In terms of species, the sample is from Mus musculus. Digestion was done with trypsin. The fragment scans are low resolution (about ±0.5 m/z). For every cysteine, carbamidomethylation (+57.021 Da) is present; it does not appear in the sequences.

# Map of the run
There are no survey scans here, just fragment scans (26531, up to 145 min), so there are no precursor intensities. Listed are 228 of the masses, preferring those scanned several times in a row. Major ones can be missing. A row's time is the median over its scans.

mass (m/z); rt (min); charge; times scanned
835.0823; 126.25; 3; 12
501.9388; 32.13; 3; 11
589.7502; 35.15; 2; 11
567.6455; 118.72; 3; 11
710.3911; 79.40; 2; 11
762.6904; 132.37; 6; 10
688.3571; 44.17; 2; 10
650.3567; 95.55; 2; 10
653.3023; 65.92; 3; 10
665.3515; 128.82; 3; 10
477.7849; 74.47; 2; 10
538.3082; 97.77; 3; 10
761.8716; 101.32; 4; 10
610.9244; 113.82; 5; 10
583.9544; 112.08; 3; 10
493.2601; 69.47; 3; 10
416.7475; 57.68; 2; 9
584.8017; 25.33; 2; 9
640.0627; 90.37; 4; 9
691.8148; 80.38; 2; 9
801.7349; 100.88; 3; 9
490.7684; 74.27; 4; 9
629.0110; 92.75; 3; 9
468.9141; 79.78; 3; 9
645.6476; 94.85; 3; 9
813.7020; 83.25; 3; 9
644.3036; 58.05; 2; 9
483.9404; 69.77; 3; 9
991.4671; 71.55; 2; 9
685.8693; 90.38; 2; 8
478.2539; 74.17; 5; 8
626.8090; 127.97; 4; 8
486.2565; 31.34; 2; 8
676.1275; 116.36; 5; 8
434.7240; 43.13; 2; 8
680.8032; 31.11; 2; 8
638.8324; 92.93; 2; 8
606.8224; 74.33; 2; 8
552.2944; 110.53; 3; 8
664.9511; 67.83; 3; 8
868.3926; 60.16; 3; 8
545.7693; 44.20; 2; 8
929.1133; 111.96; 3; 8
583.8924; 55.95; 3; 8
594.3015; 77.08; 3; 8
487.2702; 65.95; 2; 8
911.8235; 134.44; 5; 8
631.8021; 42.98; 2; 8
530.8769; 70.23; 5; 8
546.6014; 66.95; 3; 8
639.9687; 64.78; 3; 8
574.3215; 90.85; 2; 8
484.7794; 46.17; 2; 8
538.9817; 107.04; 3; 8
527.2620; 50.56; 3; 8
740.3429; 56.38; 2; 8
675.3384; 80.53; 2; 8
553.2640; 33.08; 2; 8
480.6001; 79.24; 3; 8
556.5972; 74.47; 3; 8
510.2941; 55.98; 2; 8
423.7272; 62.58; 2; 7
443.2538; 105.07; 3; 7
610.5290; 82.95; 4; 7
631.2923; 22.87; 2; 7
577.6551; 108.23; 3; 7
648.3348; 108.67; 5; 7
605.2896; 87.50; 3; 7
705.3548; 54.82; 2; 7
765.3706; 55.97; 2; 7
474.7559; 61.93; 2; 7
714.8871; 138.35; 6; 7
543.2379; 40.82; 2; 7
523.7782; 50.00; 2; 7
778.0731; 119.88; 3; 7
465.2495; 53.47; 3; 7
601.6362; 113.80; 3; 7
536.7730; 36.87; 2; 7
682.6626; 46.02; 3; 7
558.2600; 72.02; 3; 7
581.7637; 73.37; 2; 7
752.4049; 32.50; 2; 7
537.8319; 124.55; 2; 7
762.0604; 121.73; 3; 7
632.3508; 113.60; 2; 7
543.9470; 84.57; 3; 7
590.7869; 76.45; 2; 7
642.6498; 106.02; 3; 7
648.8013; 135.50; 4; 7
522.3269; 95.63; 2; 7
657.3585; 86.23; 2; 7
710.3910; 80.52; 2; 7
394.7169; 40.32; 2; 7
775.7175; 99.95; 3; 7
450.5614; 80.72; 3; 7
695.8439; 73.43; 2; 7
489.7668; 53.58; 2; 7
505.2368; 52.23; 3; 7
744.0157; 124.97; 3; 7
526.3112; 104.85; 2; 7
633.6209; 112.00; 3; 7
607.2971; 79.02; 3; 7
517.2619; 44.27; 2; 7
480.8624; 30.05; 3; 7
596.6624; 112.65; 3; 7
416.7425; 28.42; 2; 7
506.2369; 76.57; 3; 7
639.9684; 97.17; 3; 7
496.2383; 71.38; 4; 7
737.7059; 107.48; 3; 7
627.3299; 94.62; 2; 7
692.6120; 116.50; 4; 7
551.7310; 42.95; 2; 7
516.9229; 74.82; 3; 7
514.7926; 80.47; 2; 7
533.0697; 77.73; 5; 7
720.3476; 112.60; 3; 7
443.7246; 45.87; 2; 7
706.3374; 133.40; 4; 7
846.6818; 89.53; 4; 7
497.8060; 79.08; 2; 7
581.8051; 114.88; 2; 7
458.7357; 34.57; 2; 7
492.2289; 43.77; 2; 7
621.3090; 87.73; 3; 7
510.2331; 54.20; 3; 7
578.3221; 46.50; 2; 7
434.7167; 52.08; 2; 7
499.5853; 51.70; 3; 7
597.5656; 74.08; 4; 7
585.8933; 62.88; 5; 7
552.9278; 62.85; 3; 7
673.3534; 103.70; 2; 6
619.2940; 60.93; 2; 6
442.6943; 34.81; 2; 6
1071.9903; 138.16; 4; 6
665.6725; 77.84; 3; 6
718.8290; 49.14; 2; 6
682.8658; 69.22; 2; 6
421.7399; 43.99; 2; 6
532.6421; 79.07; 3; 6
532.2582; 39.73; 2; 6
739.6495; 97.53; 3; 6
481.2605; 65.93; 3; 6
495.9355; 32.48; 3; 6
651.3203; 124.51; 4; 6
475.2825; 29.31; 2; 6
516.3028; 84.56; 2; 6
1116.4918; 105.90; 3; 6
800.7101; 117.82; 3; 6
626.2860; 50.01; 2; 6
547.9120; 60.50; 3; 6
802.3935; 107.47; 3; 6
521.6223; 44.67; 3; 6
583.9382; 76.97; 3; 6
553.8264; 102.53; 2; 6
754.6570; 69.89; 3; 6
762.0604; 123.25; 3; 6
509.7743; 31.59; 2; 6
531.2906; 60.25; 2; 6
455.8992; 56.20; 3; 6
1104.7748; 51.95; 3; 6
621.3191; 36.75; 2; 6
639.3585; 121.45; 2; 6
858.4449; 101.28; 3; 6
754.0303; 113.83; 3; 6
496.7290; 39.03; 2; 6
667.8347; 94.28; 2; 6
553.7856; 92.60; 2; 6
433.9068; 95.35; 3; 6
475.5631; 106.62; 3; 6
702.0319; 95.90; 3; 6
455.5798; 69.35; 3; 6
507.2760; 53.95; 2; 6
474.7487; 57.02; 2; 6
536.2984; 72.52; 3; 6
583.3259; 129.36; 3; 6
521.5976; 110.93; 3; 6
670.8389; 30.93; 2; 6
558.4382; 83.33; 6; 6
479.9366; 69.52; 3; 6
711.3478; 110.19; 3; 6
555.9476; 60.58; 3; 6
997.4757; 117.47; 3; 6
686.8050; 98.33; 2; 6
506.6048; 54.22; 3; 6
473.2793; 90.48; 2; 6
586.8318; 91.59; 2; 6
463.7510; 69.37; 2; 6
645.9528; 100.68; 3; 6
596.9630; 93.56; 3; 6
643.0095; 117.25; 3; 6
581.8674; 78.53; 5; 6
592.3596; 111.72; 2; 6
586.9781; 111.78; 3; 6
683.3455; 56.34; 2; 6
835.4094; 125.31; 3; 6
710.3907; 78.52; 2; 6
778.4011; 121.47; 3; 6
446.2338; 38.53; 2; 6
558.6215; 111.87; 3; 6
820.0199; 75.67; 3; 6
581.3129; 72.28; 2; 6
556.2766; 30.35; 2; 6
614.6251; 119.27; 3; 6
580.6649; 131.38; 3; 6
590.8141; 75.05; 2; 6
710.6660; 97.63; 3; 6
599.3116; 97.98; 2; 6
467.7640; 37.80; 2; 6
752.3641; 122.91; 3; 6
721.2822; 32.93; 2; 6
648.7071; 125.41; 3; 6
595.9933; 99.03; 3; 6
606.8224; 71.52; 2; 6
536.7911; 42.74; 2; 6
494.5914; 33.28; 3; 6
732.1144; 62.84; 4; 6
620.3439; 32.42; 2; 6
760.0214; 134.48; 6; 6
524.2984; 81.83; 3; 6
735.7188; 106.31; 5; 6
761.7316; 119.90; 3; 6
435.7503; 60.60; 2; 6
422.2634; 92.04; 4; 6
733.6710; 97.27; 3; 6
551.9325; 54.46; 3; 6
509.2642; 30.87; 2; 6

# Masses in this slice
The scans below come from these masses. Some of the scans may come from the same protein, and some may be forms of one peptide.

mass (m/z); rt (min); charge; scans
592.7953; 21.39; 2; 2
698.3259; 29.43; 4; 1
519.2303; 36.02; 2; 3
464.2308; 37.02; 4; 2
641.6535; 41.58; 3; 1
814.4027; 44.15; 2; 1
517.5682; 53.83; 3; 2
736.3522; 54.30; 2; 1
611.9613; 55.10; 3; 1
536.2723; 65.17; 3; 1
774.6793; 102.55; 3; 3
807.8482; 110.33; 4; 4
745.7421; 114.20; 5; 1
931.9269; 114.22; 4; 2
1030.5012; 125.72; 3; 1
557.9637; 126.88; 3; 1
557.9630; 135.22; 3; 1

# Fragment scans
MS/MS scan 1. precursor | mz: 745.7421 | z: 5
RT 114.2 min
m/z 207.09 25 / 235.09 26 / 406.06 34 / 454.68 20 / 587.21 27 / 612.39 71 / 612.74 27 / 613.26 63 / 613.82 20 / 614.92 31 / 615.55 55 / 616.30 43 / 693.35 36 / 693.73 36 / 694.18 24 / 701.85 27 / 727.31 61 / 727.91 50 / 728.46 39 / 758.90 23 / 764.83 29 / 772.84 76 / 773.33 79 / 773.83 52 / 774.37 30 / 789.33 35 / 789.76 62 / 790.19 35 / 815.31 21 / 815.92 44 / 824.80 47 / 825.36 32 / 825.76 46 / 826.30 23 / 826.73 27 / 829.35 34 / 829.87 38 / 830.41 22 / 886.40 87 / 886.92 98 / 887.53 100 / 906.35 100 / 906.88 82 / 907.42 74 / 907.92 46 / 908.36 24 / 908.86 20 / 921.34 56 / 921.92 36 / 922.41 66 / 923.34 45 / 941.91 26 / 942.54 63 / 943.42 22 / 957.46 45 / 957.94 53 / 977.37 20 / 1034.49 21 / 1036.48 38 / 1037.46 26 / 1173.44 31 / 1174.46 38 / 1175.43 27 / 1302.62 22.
Best hit: GLLGRDIRVEDCCLNAAYAFQEHDGGLCQACR
Estimated probability: 90%
Also possible: none
Annotated peaks: 406.06 [y3]; 587.21 [y10^2]; 612.39 [b6]; 612.74 [b11^2]; 727.91 [y19^3]; 772.84 [b13^2]; 789.33 [y6-18 or y13^2]; 829.35 [b14^2]; 886.40 [b15^2]; 921.34 [y8]; 922.41 [b16^2]; 941.91 [y16^2]; 957.94 [b17^2]; 977.37 [y17^2]; 1034.49 [y18^2]; 1036.48 [y9]; 1037.46 [y9 isotope]; 1173.44 [y10]; 1302.62 [y11]

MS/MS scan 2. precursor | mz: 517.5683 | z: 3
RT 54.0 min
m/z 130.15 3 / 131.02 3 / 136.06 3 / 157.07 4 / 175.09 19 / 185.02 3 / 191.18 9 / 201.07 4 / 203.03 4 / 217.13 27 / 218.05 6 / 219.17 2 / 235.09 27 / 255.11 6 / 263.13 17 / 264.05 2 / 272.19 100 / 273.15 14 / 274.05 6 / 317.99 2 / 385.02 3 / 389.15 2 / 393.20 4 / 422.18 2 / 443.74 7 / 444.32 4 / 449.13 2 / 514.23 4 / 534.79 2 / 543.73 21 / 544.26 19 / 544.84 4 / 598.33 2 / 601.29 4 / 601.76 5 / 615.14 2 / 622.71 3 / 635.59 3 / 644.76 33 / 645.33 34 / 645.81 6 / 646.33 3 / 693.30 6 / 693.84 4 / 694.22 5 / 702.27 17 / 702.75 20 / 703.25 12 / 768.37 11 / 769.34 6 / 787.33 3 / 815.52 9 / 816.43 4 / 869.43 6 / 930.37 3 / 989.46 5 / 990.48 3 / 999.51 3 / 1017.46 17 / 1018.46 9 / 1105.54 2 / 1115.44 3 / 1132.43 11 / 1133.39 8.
Best hit: FDSDAETPRMEPR
Estimated probability: 99%
Also possible: none
Annotated peaks: 175.09 [y1]; 235.09 [a2]; 255.11 [y2-17]; 263.13 [b2]; 272.19 [y2]; 393.20 [y6^2]; 443.74 [y7^2]; 514.23 [y4-18]; 543.73 [y9^2]; 601.29 [y10^2]; 644.76 [y11^2]; 702.75 [y12^2]; 768.37 [y6-17]; 769.34 [y6-17 isotope]; 1132.43 [b10-18]; 1133.39 [b10-18 isotope]

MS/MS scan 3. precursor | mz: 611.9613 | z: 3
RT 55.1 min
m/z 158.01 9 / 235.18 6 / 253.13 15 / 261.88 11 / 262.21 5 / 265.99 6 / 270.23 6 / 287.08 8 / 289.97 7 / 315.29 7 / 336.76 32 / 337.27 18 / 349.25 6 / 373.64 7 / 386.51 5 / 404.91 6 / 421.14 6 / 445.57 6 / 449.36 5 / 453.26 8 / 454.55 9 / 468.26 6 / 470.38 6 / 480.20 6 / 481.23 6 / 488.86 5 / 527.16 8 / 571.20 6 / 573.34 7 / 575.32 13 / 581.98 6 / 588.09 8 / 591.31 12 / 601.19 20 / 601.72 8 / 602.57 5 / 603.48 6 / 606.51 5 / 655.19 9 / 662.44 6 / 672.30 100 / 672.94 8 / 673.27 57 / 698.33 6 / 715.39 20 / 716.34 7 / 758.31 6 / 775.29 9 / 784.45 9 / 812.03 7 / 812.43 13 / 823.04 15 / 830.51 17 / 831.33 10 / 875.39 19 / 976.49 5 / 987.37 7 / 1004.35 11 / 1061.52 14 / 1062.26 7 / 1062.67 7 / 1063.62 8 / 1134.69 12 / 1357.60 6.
Best hit: LRMSINCEGTPGQQSR
Estimated probability: 99%
Also possible: none
Annotated peaks: 158.01 [y1-17]; 253.13 [b2-17]; 261.88 [y2]; 270.23 [b2]; 336.76 [y6^2]; 480.20 [y9^2]; 575.32 [y5]; 581.98 [b10^2]; 601.19 [b5]; 655.19 [y6-17]; 672.30 [y6]; 698.33 [b6-17]; 715.39 [b6]; 716.34 [b6 isotope]; 812.43 [y8-18]; 830.51 [b15^2 or y8]; 875.39 [b7]; 987.37 [b8-17]; 1004.35 [b8]; 1061.52 [b9]

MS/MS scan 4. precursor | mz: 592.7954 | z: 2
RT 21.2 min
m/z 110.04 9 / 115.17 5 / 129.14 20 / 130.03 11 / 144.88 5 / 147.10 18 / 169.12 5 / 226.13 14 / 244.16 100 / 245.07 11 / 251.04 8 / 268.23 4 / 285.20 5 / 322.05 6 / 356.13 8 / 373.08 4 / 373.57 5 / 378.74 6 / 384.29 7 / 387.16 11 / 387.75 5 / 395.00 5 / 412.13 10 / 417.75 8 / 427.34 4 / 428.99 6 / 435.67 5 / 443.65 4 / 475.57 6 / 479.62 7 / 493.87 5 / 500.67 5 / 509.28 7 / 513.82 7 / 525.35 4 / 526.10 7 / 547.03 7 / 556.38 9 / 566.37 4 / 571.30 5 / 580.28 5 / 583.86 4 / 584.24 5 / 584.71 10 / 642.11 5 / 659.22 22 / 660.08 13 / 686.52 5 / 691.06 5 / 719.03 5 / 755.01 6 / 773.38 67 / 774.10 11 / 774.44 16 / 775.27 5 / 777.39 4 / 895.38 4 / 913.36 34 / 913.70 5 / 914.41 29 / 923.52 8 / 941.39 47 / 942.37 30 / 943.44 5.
Best hit: QRVCDNPAPK
Estimated probability: 98%
Also possible: none
Annotated peaks: 129.14 [y1-18]; 147.10 [y1]; 226.13 [y2-18]; 244.16 [y2]; 268.23 [b2-17]; 285.20 [b2]; 356.13 [a3]; 384.29 [b3]; 387.16 [b6^2]; 412.13 [y4]; 509.28 [y5-17]; 583.86 [prec-18^2]; 584.71 [prec-17^2]; 659.22 [b5]; 660.08 [b5 isotope]; 773.38 [b6]; 913.36 [a8]; 941.39 [b8]; 942.37 [b8 isotope]

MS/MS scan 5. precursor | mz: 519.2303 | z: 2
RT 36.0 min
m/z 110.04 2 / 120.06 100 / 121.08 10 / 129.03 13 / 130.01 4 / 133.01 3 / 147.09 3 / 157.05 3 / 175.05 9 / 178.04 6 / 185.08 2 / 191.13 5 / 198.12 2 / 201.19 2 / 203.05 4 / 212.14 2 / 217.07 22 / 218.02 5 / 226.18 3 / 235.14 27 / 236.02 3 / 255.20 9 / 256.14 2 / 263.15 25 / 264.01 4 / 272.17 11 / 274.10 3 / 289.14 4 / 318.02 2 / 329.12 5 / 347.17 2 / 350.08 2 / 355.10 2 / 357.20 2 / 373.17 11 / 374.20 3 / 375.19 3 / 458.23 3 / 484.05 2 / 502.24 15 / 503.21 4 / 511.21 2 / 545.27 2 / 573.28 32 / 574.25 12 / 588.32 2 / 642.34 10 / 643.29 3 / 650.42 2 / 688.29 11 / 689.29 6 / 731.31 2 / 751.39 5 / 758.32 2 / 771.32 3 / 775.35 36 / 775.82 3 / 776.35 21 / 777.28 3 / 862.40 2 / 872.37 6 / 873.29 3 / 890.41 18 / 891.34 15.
Relative to scan 2, this peptide measures about 513.24 Da lighter. Recurring here: scan 2's b2, y1 and y2.
Best hit: FDSDAETPR
Estimated probability: 99%
Also possible: none
Annotated peaks: 157.05 [y1-18]; 175.05 [y1]; 235.14 [a2]; 255.20 [y2-17]; 263.15 [b2]; 272.17 [y2]; 350.08 [b3]; 373.17 [y3]; 374.20 [y3 isotope]; 502.24 [y4]; 503.21 [y4 isotope]; 573.28 [y5]; 574.25 [y5 isotope]; 688.29 [y6]; 689.29 [y6 isotope]; 775.35 [y7]; 872.37 [y8-18]; 890.41 [y8]

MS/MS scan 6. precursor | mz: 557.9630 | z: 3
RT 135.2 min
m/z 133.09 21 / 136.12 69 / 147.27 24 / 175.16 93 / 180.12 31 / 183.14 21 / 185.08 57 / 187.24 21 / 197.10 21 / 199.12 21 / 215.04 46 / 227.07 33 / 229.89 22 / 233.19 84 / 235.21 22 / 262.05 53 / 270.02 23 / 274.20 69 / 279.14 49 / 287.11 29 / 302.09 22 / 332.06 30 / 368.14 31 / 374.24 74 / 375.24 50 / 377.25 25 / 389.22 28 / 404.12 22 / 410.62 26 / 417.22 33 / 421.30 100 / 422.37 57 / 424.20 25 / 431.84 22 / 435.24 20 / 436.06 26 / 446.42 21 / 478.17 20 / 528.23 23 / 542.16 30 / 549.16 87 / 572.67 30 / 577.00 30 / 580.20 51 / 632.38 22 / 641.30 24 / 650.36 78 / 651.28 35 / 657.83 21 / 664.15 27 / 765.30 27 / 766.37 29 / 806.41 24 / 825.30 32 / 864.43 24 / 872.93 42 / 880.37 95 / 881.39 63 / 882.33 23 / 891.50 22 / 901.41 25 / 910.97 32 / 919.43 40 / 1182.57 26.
Best hit: FIIVGYVDDTQFVR
Estimated probability: 99%
Also possible: none
Annotated peaks: 136.12 [immonium Y]; 175.16 [y1]; 233.19 [a2]; 274.20 [y2]; 374.24 [b3]; 421.30 [y3]; 431.84 [y7-18^2]; 632.38 [y5-18]; 650.36 [y5]; 651.28 [y5 isotope]; 765.30 [y6]; 880.37 [y7]; 881.39 [y7 isotope]; 1182.57 [y10-17]

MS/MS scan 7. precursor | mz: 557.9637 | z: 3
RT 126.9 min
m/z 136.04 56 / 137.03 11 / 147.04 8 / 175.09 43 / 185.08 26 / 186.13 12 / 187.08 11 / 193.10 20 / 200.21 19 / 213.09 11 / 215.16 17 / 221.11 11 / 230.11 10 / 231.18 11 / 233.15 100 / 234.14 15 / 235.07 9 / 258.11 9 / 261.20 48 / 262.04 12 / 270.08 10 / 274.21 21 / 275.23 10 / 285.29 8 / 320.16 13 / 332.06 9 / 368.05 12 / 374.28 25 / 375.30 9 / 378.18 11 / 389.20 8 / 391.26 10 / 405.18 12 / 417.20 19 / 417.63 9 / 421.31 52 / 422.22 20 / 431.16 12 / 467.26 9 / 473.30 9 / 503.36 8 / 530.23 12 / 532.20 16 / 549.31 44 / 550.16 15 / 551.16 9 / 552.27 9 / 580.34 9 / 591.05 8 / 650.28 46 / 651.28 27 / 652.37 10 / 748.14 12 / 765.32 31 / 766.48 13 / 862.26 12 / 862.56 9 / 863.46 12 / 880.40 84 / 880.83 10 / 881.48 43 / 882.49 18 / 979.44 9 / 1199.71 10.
Same precursor as scan 6, but 8 min earlier. The peaks in common include that scan's b3, y1, y2, y3, y5, y6 and y7.
Best hit: FIIVGYVDDTQFVR
Estimated probability: 99%
Also possible: none
Annotated peaks: 136.04 [immonium Y]; 175.09 [y1]; 233.15 [a2]; 261.20 [b2]; 274.21 [y2]; 374.28 [b3]; 375.30 [b3 isotope]; 421.31 [y3]; 422.22 [y3 isotope]; 473.30 [b4]; 530.23 [b5]; 549.31 [y4]; 550.16 [y4 isotope]; 591.05 [y10-18^2]; 650.28 [y5]; 765.32 [y6]; 766.48 [y6 isotope]; 880.40 [y7]; 979.44 [y8]; 1199.71 [y10]

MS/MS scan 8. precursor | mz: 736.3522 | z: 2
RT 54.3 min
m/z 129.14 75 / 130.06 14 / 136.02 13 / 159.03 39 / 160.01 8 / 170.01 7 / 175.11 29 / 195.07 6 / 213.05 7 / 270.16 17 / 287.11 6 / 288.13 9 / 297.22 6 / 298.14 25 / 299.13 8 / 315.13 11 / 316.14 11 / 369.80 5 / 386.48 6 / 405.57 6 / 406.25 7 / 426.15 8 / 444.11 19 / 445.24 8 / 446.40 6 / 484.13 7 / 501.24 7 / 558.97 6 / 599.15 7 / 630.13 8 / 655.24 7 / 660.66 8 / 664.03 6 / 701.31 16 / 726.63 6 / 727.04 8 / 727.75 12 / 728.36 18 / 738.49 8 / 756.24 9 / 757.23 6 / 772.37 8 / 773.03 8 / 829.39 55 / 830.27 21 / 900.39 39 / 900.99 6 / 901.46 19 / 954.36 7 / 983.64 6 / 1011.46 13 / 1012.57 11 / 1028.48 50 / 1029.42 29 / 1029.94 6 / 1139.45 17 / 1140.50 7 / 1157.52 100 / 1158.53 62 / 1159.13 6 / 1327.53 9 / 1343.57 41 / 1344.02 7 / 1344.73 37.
Best hit: KWEQAGAAEYYR
Estimated probability: 99%
Also possible: none
Annotated peaks: 136.02 [immonium Y]; 159.03 [immonium W]; 175.11 [y1]; 287.11 [a2]; 297.22 [b2-18]; 298.14 [b2-17]; 315.13 [b2]; 406.25 [y7-18^2]; 426.15 [b3-18]; 444.11 [b3]; 484.13 [y3-17]; 501.24 [y3]; 630.13 [y4]; 701.31 [y5]; 772.37 [y6]; 829.39 [y7]; 830.27 [y7 isotope]; 900.39 [y8]; 954.36 [b9-17]; 1011.46 [y9-17]; 1028.48 [y9]; 1029.42 [y9 isotope]; 1139.45 [y10-18]; 1157.52 [y10]; 1158.53 [y10 isotope]; 1343.57 [y11]

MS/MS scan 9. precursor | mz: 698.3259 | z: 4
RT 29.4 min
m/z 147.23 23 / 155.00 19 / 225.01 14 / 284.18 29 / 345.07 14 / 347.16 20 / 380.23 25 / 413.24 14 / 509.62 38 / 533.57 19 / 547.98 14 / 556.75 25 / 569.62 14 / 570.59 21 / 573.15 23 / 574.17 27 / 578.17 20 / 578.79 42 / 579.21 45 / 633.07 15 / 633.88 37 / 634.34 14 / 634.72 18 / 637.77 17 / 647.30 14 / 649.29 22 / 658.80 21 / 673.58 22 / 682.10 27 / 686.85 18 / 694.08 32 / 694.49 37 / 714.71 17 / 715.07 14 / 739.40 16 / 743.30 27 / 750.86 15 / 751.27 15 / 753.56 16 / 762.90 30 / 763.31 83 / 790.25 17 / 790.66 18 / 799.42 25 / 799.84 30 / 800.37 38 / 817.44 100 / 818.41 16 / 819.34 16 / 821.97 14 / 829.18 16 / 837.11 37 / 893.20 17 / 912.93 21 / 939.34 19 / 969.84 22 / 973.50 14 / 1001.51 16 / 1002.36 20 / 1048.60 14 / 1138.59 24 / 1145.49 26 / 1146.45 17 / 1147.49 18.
Best hit: SRSCSAPAPSHQPPGKPCSGPAYEHK
Estimated probability: 99%
Also possible: none
Annotated peaks: 147.23 [y1]; 284.18 [y2]; 413.24 [y3]; 578.17 [b5]; 633.88 [b12^2]; 647.30 [y5]; 649.29 [b6]; 673.58 [b13-18^2]; 694.08 [prec-18^4]; 714.71 [y13^2 or y20^3]; 763.31 [y14^2]; 799.42 [b8-18]; 800.37 [b8-17]; 817.44 [b8]; 818.41 [b8 isotope]; 939.34 [y17^2]; 1001.51 [b10]; 1048.60 [y9]; 1138.59 [b11]; 1145.49 [y10]; 1146.45 [y10 isotope]

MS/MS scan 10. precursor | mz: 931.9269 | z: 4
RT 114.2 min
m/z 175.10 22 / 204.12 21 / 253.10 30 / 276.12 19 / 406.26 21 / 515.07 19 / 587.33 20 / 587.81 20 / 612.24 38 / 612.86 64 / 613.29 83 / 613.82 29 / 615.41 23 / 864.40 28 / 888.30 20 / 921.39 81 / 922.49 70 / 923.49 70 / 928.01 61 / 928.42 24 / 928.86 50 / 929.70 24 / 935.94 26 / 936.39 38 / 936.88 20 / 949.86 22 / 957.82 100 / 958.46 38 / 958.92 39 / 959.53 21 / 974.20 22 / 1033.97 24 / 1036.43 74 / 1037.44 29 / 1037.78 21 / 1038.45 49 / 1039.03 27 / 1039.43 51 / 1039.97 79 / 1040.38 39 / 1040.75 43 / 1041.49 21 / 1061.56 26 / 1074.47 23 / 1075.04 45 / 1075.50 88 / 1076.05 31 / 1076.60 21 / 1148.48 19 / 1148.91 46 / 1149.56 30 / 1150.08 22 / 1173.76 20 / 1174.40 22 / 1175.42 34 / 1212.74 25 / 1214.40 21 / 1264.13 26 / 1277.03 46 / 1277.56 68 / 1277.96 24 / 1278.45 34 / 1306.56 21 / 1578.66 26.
The same neutral mass as scan 1, in a different charge state and at about the same time. Recurring here: that scan's b6, b17^2, y3, y8, y9 and y10^2.
Best hit: GLLGRDIRVEDCCLNAAYAFQEHDGGLCQACR
Estimated probability: 90%
Also possible: none
Annotated peaks: 175.10 [y1]; 406.26 [y3]; 587.33 [y10^2]; 612.24 [b6]; 613.29 [b11^2]; 864.40 [y7]; 921.39 [y8]; 957.82 [b17^2]; 1036.43 [y9]; 1037.44 [y9 isotope]; 1039.43 [b18^2]; 1074.47 [b19^2]; 1277.03 [b22^2]

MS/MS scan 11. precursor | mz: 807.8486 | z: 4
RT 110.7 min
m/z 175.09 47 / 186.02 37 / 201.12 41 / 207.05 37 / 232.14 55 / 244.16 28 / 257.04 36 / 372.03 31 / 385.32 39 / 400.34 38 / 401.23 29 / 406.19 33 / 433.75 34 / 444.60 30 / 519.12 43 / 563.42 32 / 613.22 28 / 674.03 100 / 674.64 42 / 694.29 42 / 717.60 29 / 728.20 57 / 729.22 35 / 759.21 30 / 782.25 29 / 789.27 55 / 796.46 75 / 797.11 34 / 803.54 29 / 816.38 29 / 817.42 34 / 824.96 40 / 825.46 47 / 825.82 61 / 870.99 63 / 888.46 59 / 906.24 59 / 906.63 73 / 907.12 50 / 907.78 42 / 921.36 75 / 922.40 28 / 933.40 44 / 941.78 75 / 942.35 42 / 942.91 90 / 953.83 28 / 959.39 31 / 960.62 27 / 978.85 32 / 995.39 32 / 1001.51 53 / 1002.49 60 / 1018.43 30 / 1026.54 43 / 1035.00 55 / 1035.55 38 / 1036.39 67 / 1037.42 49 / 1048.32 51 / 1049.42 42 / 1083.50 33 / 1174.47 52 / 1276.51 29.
Relative to scan 1, the neutral mass is about 496.31 Da lighter. Recurring here: scan 1's y3, y8, y9 and y16^2.
Best hit: DIRVEDCCLNAAYAFQEHDGGLCQACR
Estimated probability: 99%
Also possible: none
Annotated peaks: 175.09 [y1]; 201.12 [a2]; 406.19 [y3]; 613.22 [b5]; 694.29 [y5]; 782.25 [b13-17^2 or b13-18^2]; 789.27 [y13^2 or y6-18]; 803.54 [prec-18^4]; 824.96 [y14^2]; 906.63 [y15^2]; 921.36 [y8]; 922.40 [y8 isotope]; 942.35 [y16^2]; 1036.39 [y9]; 1037.42 [y9 isotope]; 1048.32 [b8]; 1049.42 [b8 isotope]

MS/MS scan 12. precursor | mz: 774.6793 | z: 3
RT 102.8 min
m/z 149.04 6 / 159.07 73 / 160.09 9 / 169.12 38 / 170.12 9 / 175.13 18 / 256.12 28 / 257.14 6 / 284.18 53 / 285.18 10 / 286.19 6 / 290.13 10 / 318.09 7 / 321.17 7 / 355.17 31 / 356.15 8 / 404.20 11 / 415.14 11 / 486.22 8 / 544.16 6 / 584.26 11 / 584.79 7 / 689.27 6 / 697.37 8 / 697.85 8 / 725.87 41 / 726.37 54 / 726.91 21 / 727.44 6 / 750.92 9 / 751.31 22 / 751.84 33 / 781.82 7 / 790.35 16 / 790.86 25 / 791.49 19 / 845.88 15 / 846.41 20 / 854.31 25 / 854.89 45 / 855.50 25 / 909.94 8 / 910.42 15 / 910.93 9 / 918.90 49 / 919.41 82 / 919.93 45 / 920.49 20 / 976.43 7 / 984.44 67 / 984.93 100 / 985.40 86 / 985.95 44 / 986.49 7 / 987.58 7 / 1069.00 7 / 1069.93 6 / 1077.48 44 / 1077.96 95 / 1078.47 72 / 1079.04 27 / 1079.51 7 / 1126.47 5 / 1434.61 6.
Best hit: APWMEQEGPEYWERETQR
Estimated probability: 99%
Also possible: none
Annotated peaks: 159.07 [immonium W]; 169.12 [b2]; 175.13 [y1]; 355.17 [b3]; 356.15 [b3 isotope]; 404.20 [y3]; 486.22 [b4]; 584.26 [y8^2]; 689.27 [y5]; 697.37 [y10^2]; 725.87 [y11^2]; 751.31 [y17^3]; 790.86 [y12^2]; 845.88 [y13-17^2 or y13-18^2]; 854.89 [y13^2]; 909.94 [y14-18^2]; 919.41 [y14^2]; 984.93 [y15^2]; 1077.96 [y16^2]; 1126.47 [y17^2]

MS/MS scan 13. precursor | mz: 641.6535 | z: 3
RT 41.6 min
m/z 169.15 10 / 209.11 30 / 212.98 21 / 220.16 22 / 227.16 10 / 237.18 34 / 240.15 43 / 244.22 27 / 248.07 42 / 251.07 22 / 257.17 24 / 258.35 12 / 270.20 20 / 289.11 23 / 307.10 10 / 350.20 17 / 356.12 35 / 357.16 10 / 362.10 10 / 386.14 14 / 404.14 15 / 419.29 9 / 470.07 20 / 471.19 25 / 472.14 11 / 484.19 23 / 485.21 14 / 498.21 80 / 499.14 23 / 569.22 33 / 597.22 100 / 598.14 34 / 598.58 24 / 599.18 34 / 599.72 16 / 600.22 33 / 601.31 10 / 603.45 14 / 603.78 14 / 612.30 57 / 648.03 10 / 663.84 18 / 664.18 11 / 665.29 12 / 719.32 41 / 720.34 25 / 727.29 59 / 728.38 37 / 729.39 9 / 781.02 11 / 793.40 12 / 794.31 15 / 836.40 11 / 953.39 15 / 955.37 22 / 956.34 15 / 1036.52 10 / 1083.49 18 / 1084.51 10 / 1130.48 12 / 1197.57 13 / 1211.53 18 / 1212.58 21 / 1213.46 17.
Best hit: SCLHVPVCKDPEEKKP
Estimated probability: 99%
Also possible: none
Annotated peaks: 220.16 [a2]; 227.16 [y2-17]; 244.22 [y2]; 248.07 [b2]; 484.19 [y4-17]; 498.21 [b4]; 499.14 [b4 isotope]; 597.22 [b5]; 598.14 [b5 isotope]; 603.45 [b15^3]; 663.84 [y11^2]; 727.29 [y6]; 793.40 [b7]; 953.39 [b8]; 1130.48 [y9]

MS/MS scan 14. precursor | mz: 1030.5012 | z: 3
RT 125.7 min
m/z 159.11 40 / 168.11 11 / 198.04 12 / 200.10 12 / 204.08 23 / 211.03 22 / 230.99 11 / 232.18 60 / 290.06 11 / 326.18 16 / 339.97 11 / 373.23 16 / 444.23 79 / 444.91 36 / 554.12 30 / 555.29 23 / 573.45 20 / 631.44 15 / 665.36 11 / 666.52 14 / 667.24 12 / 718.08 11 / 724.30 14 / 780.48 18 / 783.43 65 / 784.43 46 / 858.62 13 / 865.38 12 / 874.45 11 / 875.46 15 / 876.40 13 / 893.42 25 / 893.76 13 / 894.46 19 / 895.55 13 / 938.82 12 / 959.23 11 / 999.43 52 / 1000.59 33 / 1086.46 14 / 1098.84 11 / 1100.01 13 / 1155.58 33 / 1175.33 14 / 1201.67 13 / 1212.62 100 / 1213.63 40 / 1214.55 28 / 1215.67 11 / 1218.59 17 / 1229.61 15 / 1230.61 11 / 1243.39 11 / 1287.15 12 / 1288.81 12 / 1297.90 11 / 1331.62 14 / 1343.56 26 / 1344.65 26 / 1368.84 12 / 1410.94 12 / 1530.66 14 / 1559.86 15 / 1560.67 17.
Best hit: none found

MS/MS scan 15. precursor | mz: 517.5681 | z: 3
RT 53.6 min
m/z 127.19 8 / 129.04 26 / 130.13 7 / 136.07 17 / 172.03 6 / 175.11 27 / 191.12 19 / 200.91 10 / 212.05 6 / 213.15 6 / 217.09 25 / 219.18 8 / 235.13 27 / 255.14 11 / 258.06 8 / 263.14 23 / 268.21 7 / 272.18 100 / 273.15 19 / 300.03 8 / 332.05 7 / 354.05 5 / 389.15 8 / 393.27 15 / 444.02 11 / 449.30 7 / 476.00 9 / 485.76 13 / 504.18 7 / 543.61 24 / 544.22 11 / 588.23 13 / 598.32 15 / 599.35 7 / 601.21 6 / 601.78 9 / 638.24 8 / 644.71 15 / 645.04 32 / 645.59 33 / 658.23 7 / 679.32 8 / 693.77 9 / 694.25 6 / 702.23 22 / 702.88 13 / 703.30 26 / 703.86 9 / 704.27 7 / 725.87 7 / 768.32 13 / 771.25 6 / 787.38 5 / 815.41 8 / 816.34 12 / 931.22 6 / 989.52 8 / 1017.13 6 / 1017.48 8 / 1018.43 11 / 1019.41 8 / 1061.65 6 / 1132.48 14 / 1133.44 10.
The same precursor as scan 2 and at about the same time. Shared peaks include scan 2's b2, y1, y2, y6^2, y7^2, y9^2, y10^2 and y11^2.
Best hit: FDSDAETPRMEPR
Estimated probability: 99%
Also possible: none
Annotated peaks: 175.11 [y1]; 235.13 [a2]; 255.14 [y2-17]; 263.14 [b2]; 272.18 [y2]; 332.05 [b3-18]; 393.27 [y6^2]; 444.02 [y7^2]; 543.61 [y9^2]; 601.78 [y10^2]; 645.04 [y11^2]; 702.23 [y12^2]; 1132.48 [b10-18]; 1133.44 [b10-18 isotope]

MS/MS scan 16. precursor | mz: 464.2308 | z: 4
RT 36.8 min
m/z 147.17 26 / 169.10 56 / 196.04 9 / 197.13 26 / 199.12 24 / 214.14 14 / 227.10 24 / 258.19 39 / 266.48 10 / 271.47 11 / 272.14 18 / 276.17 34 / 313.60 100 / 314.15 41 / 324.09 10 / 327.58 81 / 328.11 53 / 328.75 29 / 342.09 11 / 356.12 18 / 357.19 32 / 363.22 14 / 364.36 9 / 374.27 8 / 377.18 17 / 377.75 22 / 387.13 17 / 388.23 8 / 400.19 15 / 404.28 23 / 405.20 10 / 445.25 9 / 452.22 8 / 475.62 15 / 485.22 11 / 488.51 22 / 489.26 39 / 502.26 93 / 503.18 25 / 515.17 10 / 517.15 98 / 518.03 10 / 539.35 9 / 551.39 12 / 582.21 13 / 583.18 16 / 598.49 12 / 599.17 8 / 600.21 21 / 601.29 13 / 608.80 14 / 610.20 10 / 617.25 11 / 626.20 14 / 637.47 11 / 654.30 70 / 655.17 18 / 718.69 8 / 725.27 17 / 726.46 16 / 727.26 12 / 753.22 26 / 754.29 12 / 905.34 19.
Best hit: RSCLHVPVCKDPEEK
Estimated probability: 99%
Also possible: none
Annotated peaks: 147.17 [y1]; 227.10 [b2-17]; 276.17 [y2]; 327.58 [b5^2]; 377.18 [b6^2]; 387.13 [b3-17 or y3-18]; 404.28 [b3]; 485.22 [y4-17]; 502.26 [y4]; 503.18 [y4 isotope]; 517.15 [b4]; 518.03 [b4 isotope]; 551.39 [y9^2]; 617.25 [y5]; 654.30 [b5]; 655.17 [b5 isotope]; 905.34 [y7]

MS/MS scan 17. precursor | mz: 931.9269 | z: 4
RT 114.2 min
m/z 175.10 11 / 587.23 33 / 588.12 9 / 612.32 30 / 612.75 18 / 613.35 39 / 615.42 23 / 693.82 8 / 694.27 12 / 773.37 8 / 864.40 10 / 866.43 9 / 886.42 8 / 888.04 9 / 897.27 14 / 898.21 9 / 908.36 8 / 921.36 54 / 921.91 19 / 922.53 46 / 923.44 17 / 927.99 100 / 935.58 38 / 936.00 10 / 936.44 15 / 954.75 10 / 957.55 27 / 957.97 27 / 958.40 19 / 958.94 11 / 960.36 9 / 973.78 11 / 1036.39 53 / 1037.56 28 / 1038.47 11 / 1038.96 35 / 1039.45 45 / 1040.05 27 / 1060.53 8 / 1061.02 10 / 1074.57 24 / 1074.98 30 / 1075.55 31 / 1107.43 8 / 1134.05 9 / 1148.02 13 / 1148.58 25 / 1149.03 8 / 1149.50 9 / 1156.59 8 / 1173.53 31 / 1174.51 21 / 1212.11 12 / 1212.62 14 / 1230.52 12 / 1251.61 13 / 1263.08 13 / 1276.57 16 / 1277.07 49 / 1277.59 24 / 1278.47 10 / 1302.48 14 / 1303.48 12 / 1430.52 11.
The same precursor as scan 10 and at about the same time. The peaks in common include scan 10's b17^2, b18^2, b22^2, y1, y7, y8, y9 and y10^2.
Best hit: GLLGRDIRVEDCCLNAAYAFQEHDGGLCQACR
Estimated probability: 99%
Also possible: none
Annotated peaks: 175.10 [y1]; 587.23 [y10^2]; 612.32 [b6]; 612.75 [b11^2]; 694.27 [y5]; 864.40 [y7]; 886.42 [b15^2]; 921.36 [y8]; 921.91 [b16^2]; 935.58 [b24^3]; 954.75 [b25^3]; 957.55 [b17^2]; 1036.39 [y9]; 1037.56 [y9 isotope]; 1039.45 [b18^2]; 1074.98 [b19^2]; 1107.43 [b29^3]; 1148.02 [b20^2 or y29^3]; 1173.53 [y10]; 1174.51 [y10 isotope]; 1212.11 [b21^2]; 1277.07 [b22^2]; 1302.48 [y11]; 1303.48 [y11 isotope]; 1430.52 [y12]

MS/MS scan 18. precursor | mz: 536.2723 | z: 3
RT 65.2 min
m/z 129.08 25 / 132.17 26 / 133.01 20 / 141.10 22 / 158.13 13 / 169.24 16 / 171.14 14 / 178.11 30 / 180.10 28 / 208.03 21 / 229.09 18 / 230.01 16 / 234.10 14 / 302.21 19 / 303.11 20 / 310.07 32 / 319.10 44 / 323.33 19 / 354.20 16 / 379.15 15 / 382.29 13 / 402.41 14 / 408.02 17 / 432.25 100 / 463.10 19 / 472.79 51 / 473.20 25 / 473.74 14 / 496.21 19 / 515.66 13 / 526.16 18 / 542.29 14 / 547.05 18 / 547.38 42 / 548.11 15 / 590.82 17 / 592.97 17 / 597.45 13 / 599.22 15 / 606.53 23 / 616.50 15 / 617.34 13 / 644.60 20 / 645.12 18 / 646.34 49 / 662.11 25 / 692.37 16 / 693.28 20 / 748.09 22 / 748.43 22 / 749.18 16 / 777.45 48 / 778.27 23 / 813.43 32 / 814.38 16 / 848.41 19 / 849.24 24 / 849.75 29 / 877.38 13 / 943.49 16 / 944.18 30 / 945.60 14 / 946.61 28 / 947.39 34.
Best hit: QPTPTHPAMVDLSGR
Estimated probability: 99%
Also possible: none
Annotated peaks: 158.13 [y1-17]; 310.07 [b3-17]; 319.10 [y3]; 432.25 [y4]; 473.20 [y9^2]; 547.38 [y5]; 646.34 [y6]; 777.45 [y7]; 778.27 [y7 isotope]; 848.41 [y8]; 945.60 [y9]

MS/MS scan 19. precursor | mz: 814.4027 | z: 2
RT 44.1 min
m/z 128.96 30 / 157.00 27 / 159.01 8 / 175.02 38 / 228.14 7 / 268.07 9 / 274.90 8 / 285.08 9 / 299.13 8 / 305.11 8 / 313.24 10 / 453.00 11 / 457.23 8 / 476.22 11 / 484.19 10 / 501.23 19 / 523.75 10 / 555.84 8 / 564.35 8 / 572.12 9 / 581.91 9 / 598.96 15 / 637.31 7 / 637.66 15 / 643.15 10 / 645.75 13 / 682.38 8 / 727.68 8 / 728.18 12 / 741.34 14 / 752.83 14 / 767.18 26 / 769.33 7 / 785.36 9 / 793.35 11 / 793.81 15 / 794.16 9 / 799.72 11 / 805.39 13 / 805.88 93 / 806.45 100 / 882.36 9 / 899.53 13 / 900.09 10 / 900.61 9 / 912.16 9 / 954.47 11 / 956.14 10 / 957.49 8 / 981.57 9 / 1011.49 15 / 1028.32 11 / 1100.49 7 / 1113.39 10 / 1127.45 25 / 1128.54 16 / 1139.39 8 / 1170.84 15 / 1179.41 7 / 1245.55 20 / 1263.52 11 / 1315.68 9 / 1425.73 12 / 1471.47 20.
Relative to scan 8, the neutral mass is about 156.10 Da heavier. Shared peaks include that scan's y1, y3, y8 and y9.
Best hit: RKWEQAGAAEYYR
Estimated probability: 99%
Also possible: none
Annotated peaks: 128.96 [a1]; 157.00 [y1-18]; 159.01 [immonium W]; 175.02 [y1]; 268.07 [b2-17]; 285.08 [b2]; 453.00 [b3-18]; 484.19 [y3-17]; 501.23 [y3]; 564.35 [b10^2]; 572.12 [a4]; 645.75 [b11^2]; 728.18 [b5]; 805.39 [prec-18^2]; 882.36 [y8-18]; 900.09 [y8]; 1028.32 [y9]; 1127.45 [b10]; 1128.54 [b10 isotope]; 1139.39 [y10-18]; 1471.47 [y12]

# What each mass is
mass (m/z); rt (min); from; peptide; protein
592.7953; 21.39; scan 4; QRVCDNPAPK; Cfp
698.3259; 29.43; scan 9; SRSCSAPAPSHQPPGKPCSGPAYEHK; Cfp
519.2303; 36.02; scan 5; FDSDAETPR; H2-Q10
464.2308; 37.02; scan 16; RSCLHVPVCKDPEEK; Cfp
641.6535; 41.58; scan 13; SCLHVPVCKDPEEKKP; Cfp
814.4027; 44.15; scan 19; RKWEQAGAAEYYR; H2-Q10 (or a close relative)
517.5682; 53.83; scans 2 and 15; FDSDAETPRMEPR; H2-Q10
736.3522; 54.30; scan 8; KWEQAGAAEYYR; H2-Q10 (or a close relative)
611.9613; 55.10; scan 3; LRMSINCEGTPGQQSR; Cfp
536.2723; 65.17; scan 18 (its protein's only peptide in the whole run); QPTPTHPAMVDLSGR; Lama3 (rests on one peptide)
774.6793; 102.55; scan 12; APWMEQEGPEYWERETQR; H2-Q10
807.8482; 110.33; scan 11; DIRVEDCCLNAAYAFQEHDGGLCQACR; Cfp
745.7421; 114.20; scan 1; GLLGRDIRVEDCCLNAAYAFQEHDGGLCQACR; Cfp
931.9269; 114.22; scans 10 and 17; GLLGRDIRVEDCCLNAAYAFQEHDGGLCQACR; Cfp
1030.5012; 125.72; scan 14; not assigned; -
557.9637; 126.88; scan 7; FIIVGYVDDTQFVR; H2-Q10 (or a close relative)
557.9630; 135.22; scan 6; FIIVGYVDDTQFVR; H2-Q10 (or a close relative)

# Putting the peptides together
- Scans 1, 3, 4, 9, 10, 11, 13, 16 and 17: 7 peptides of Properdin (Cfp, P11680). These scans cover residues 41-72, 156-165, 217-242, 326-341 and 448-464 of its 464 residues.
- Scans 2, 5, 6, 7, 8, 12, 15 and 19: 6 peptides of H-2 class I histocompatibility antigen, Q10 alpha chain (H2-Q10, P01898). These scans cover residues 46-90 and 169-181 of its 325 residues. 3 of the peptides could also come from a close relative.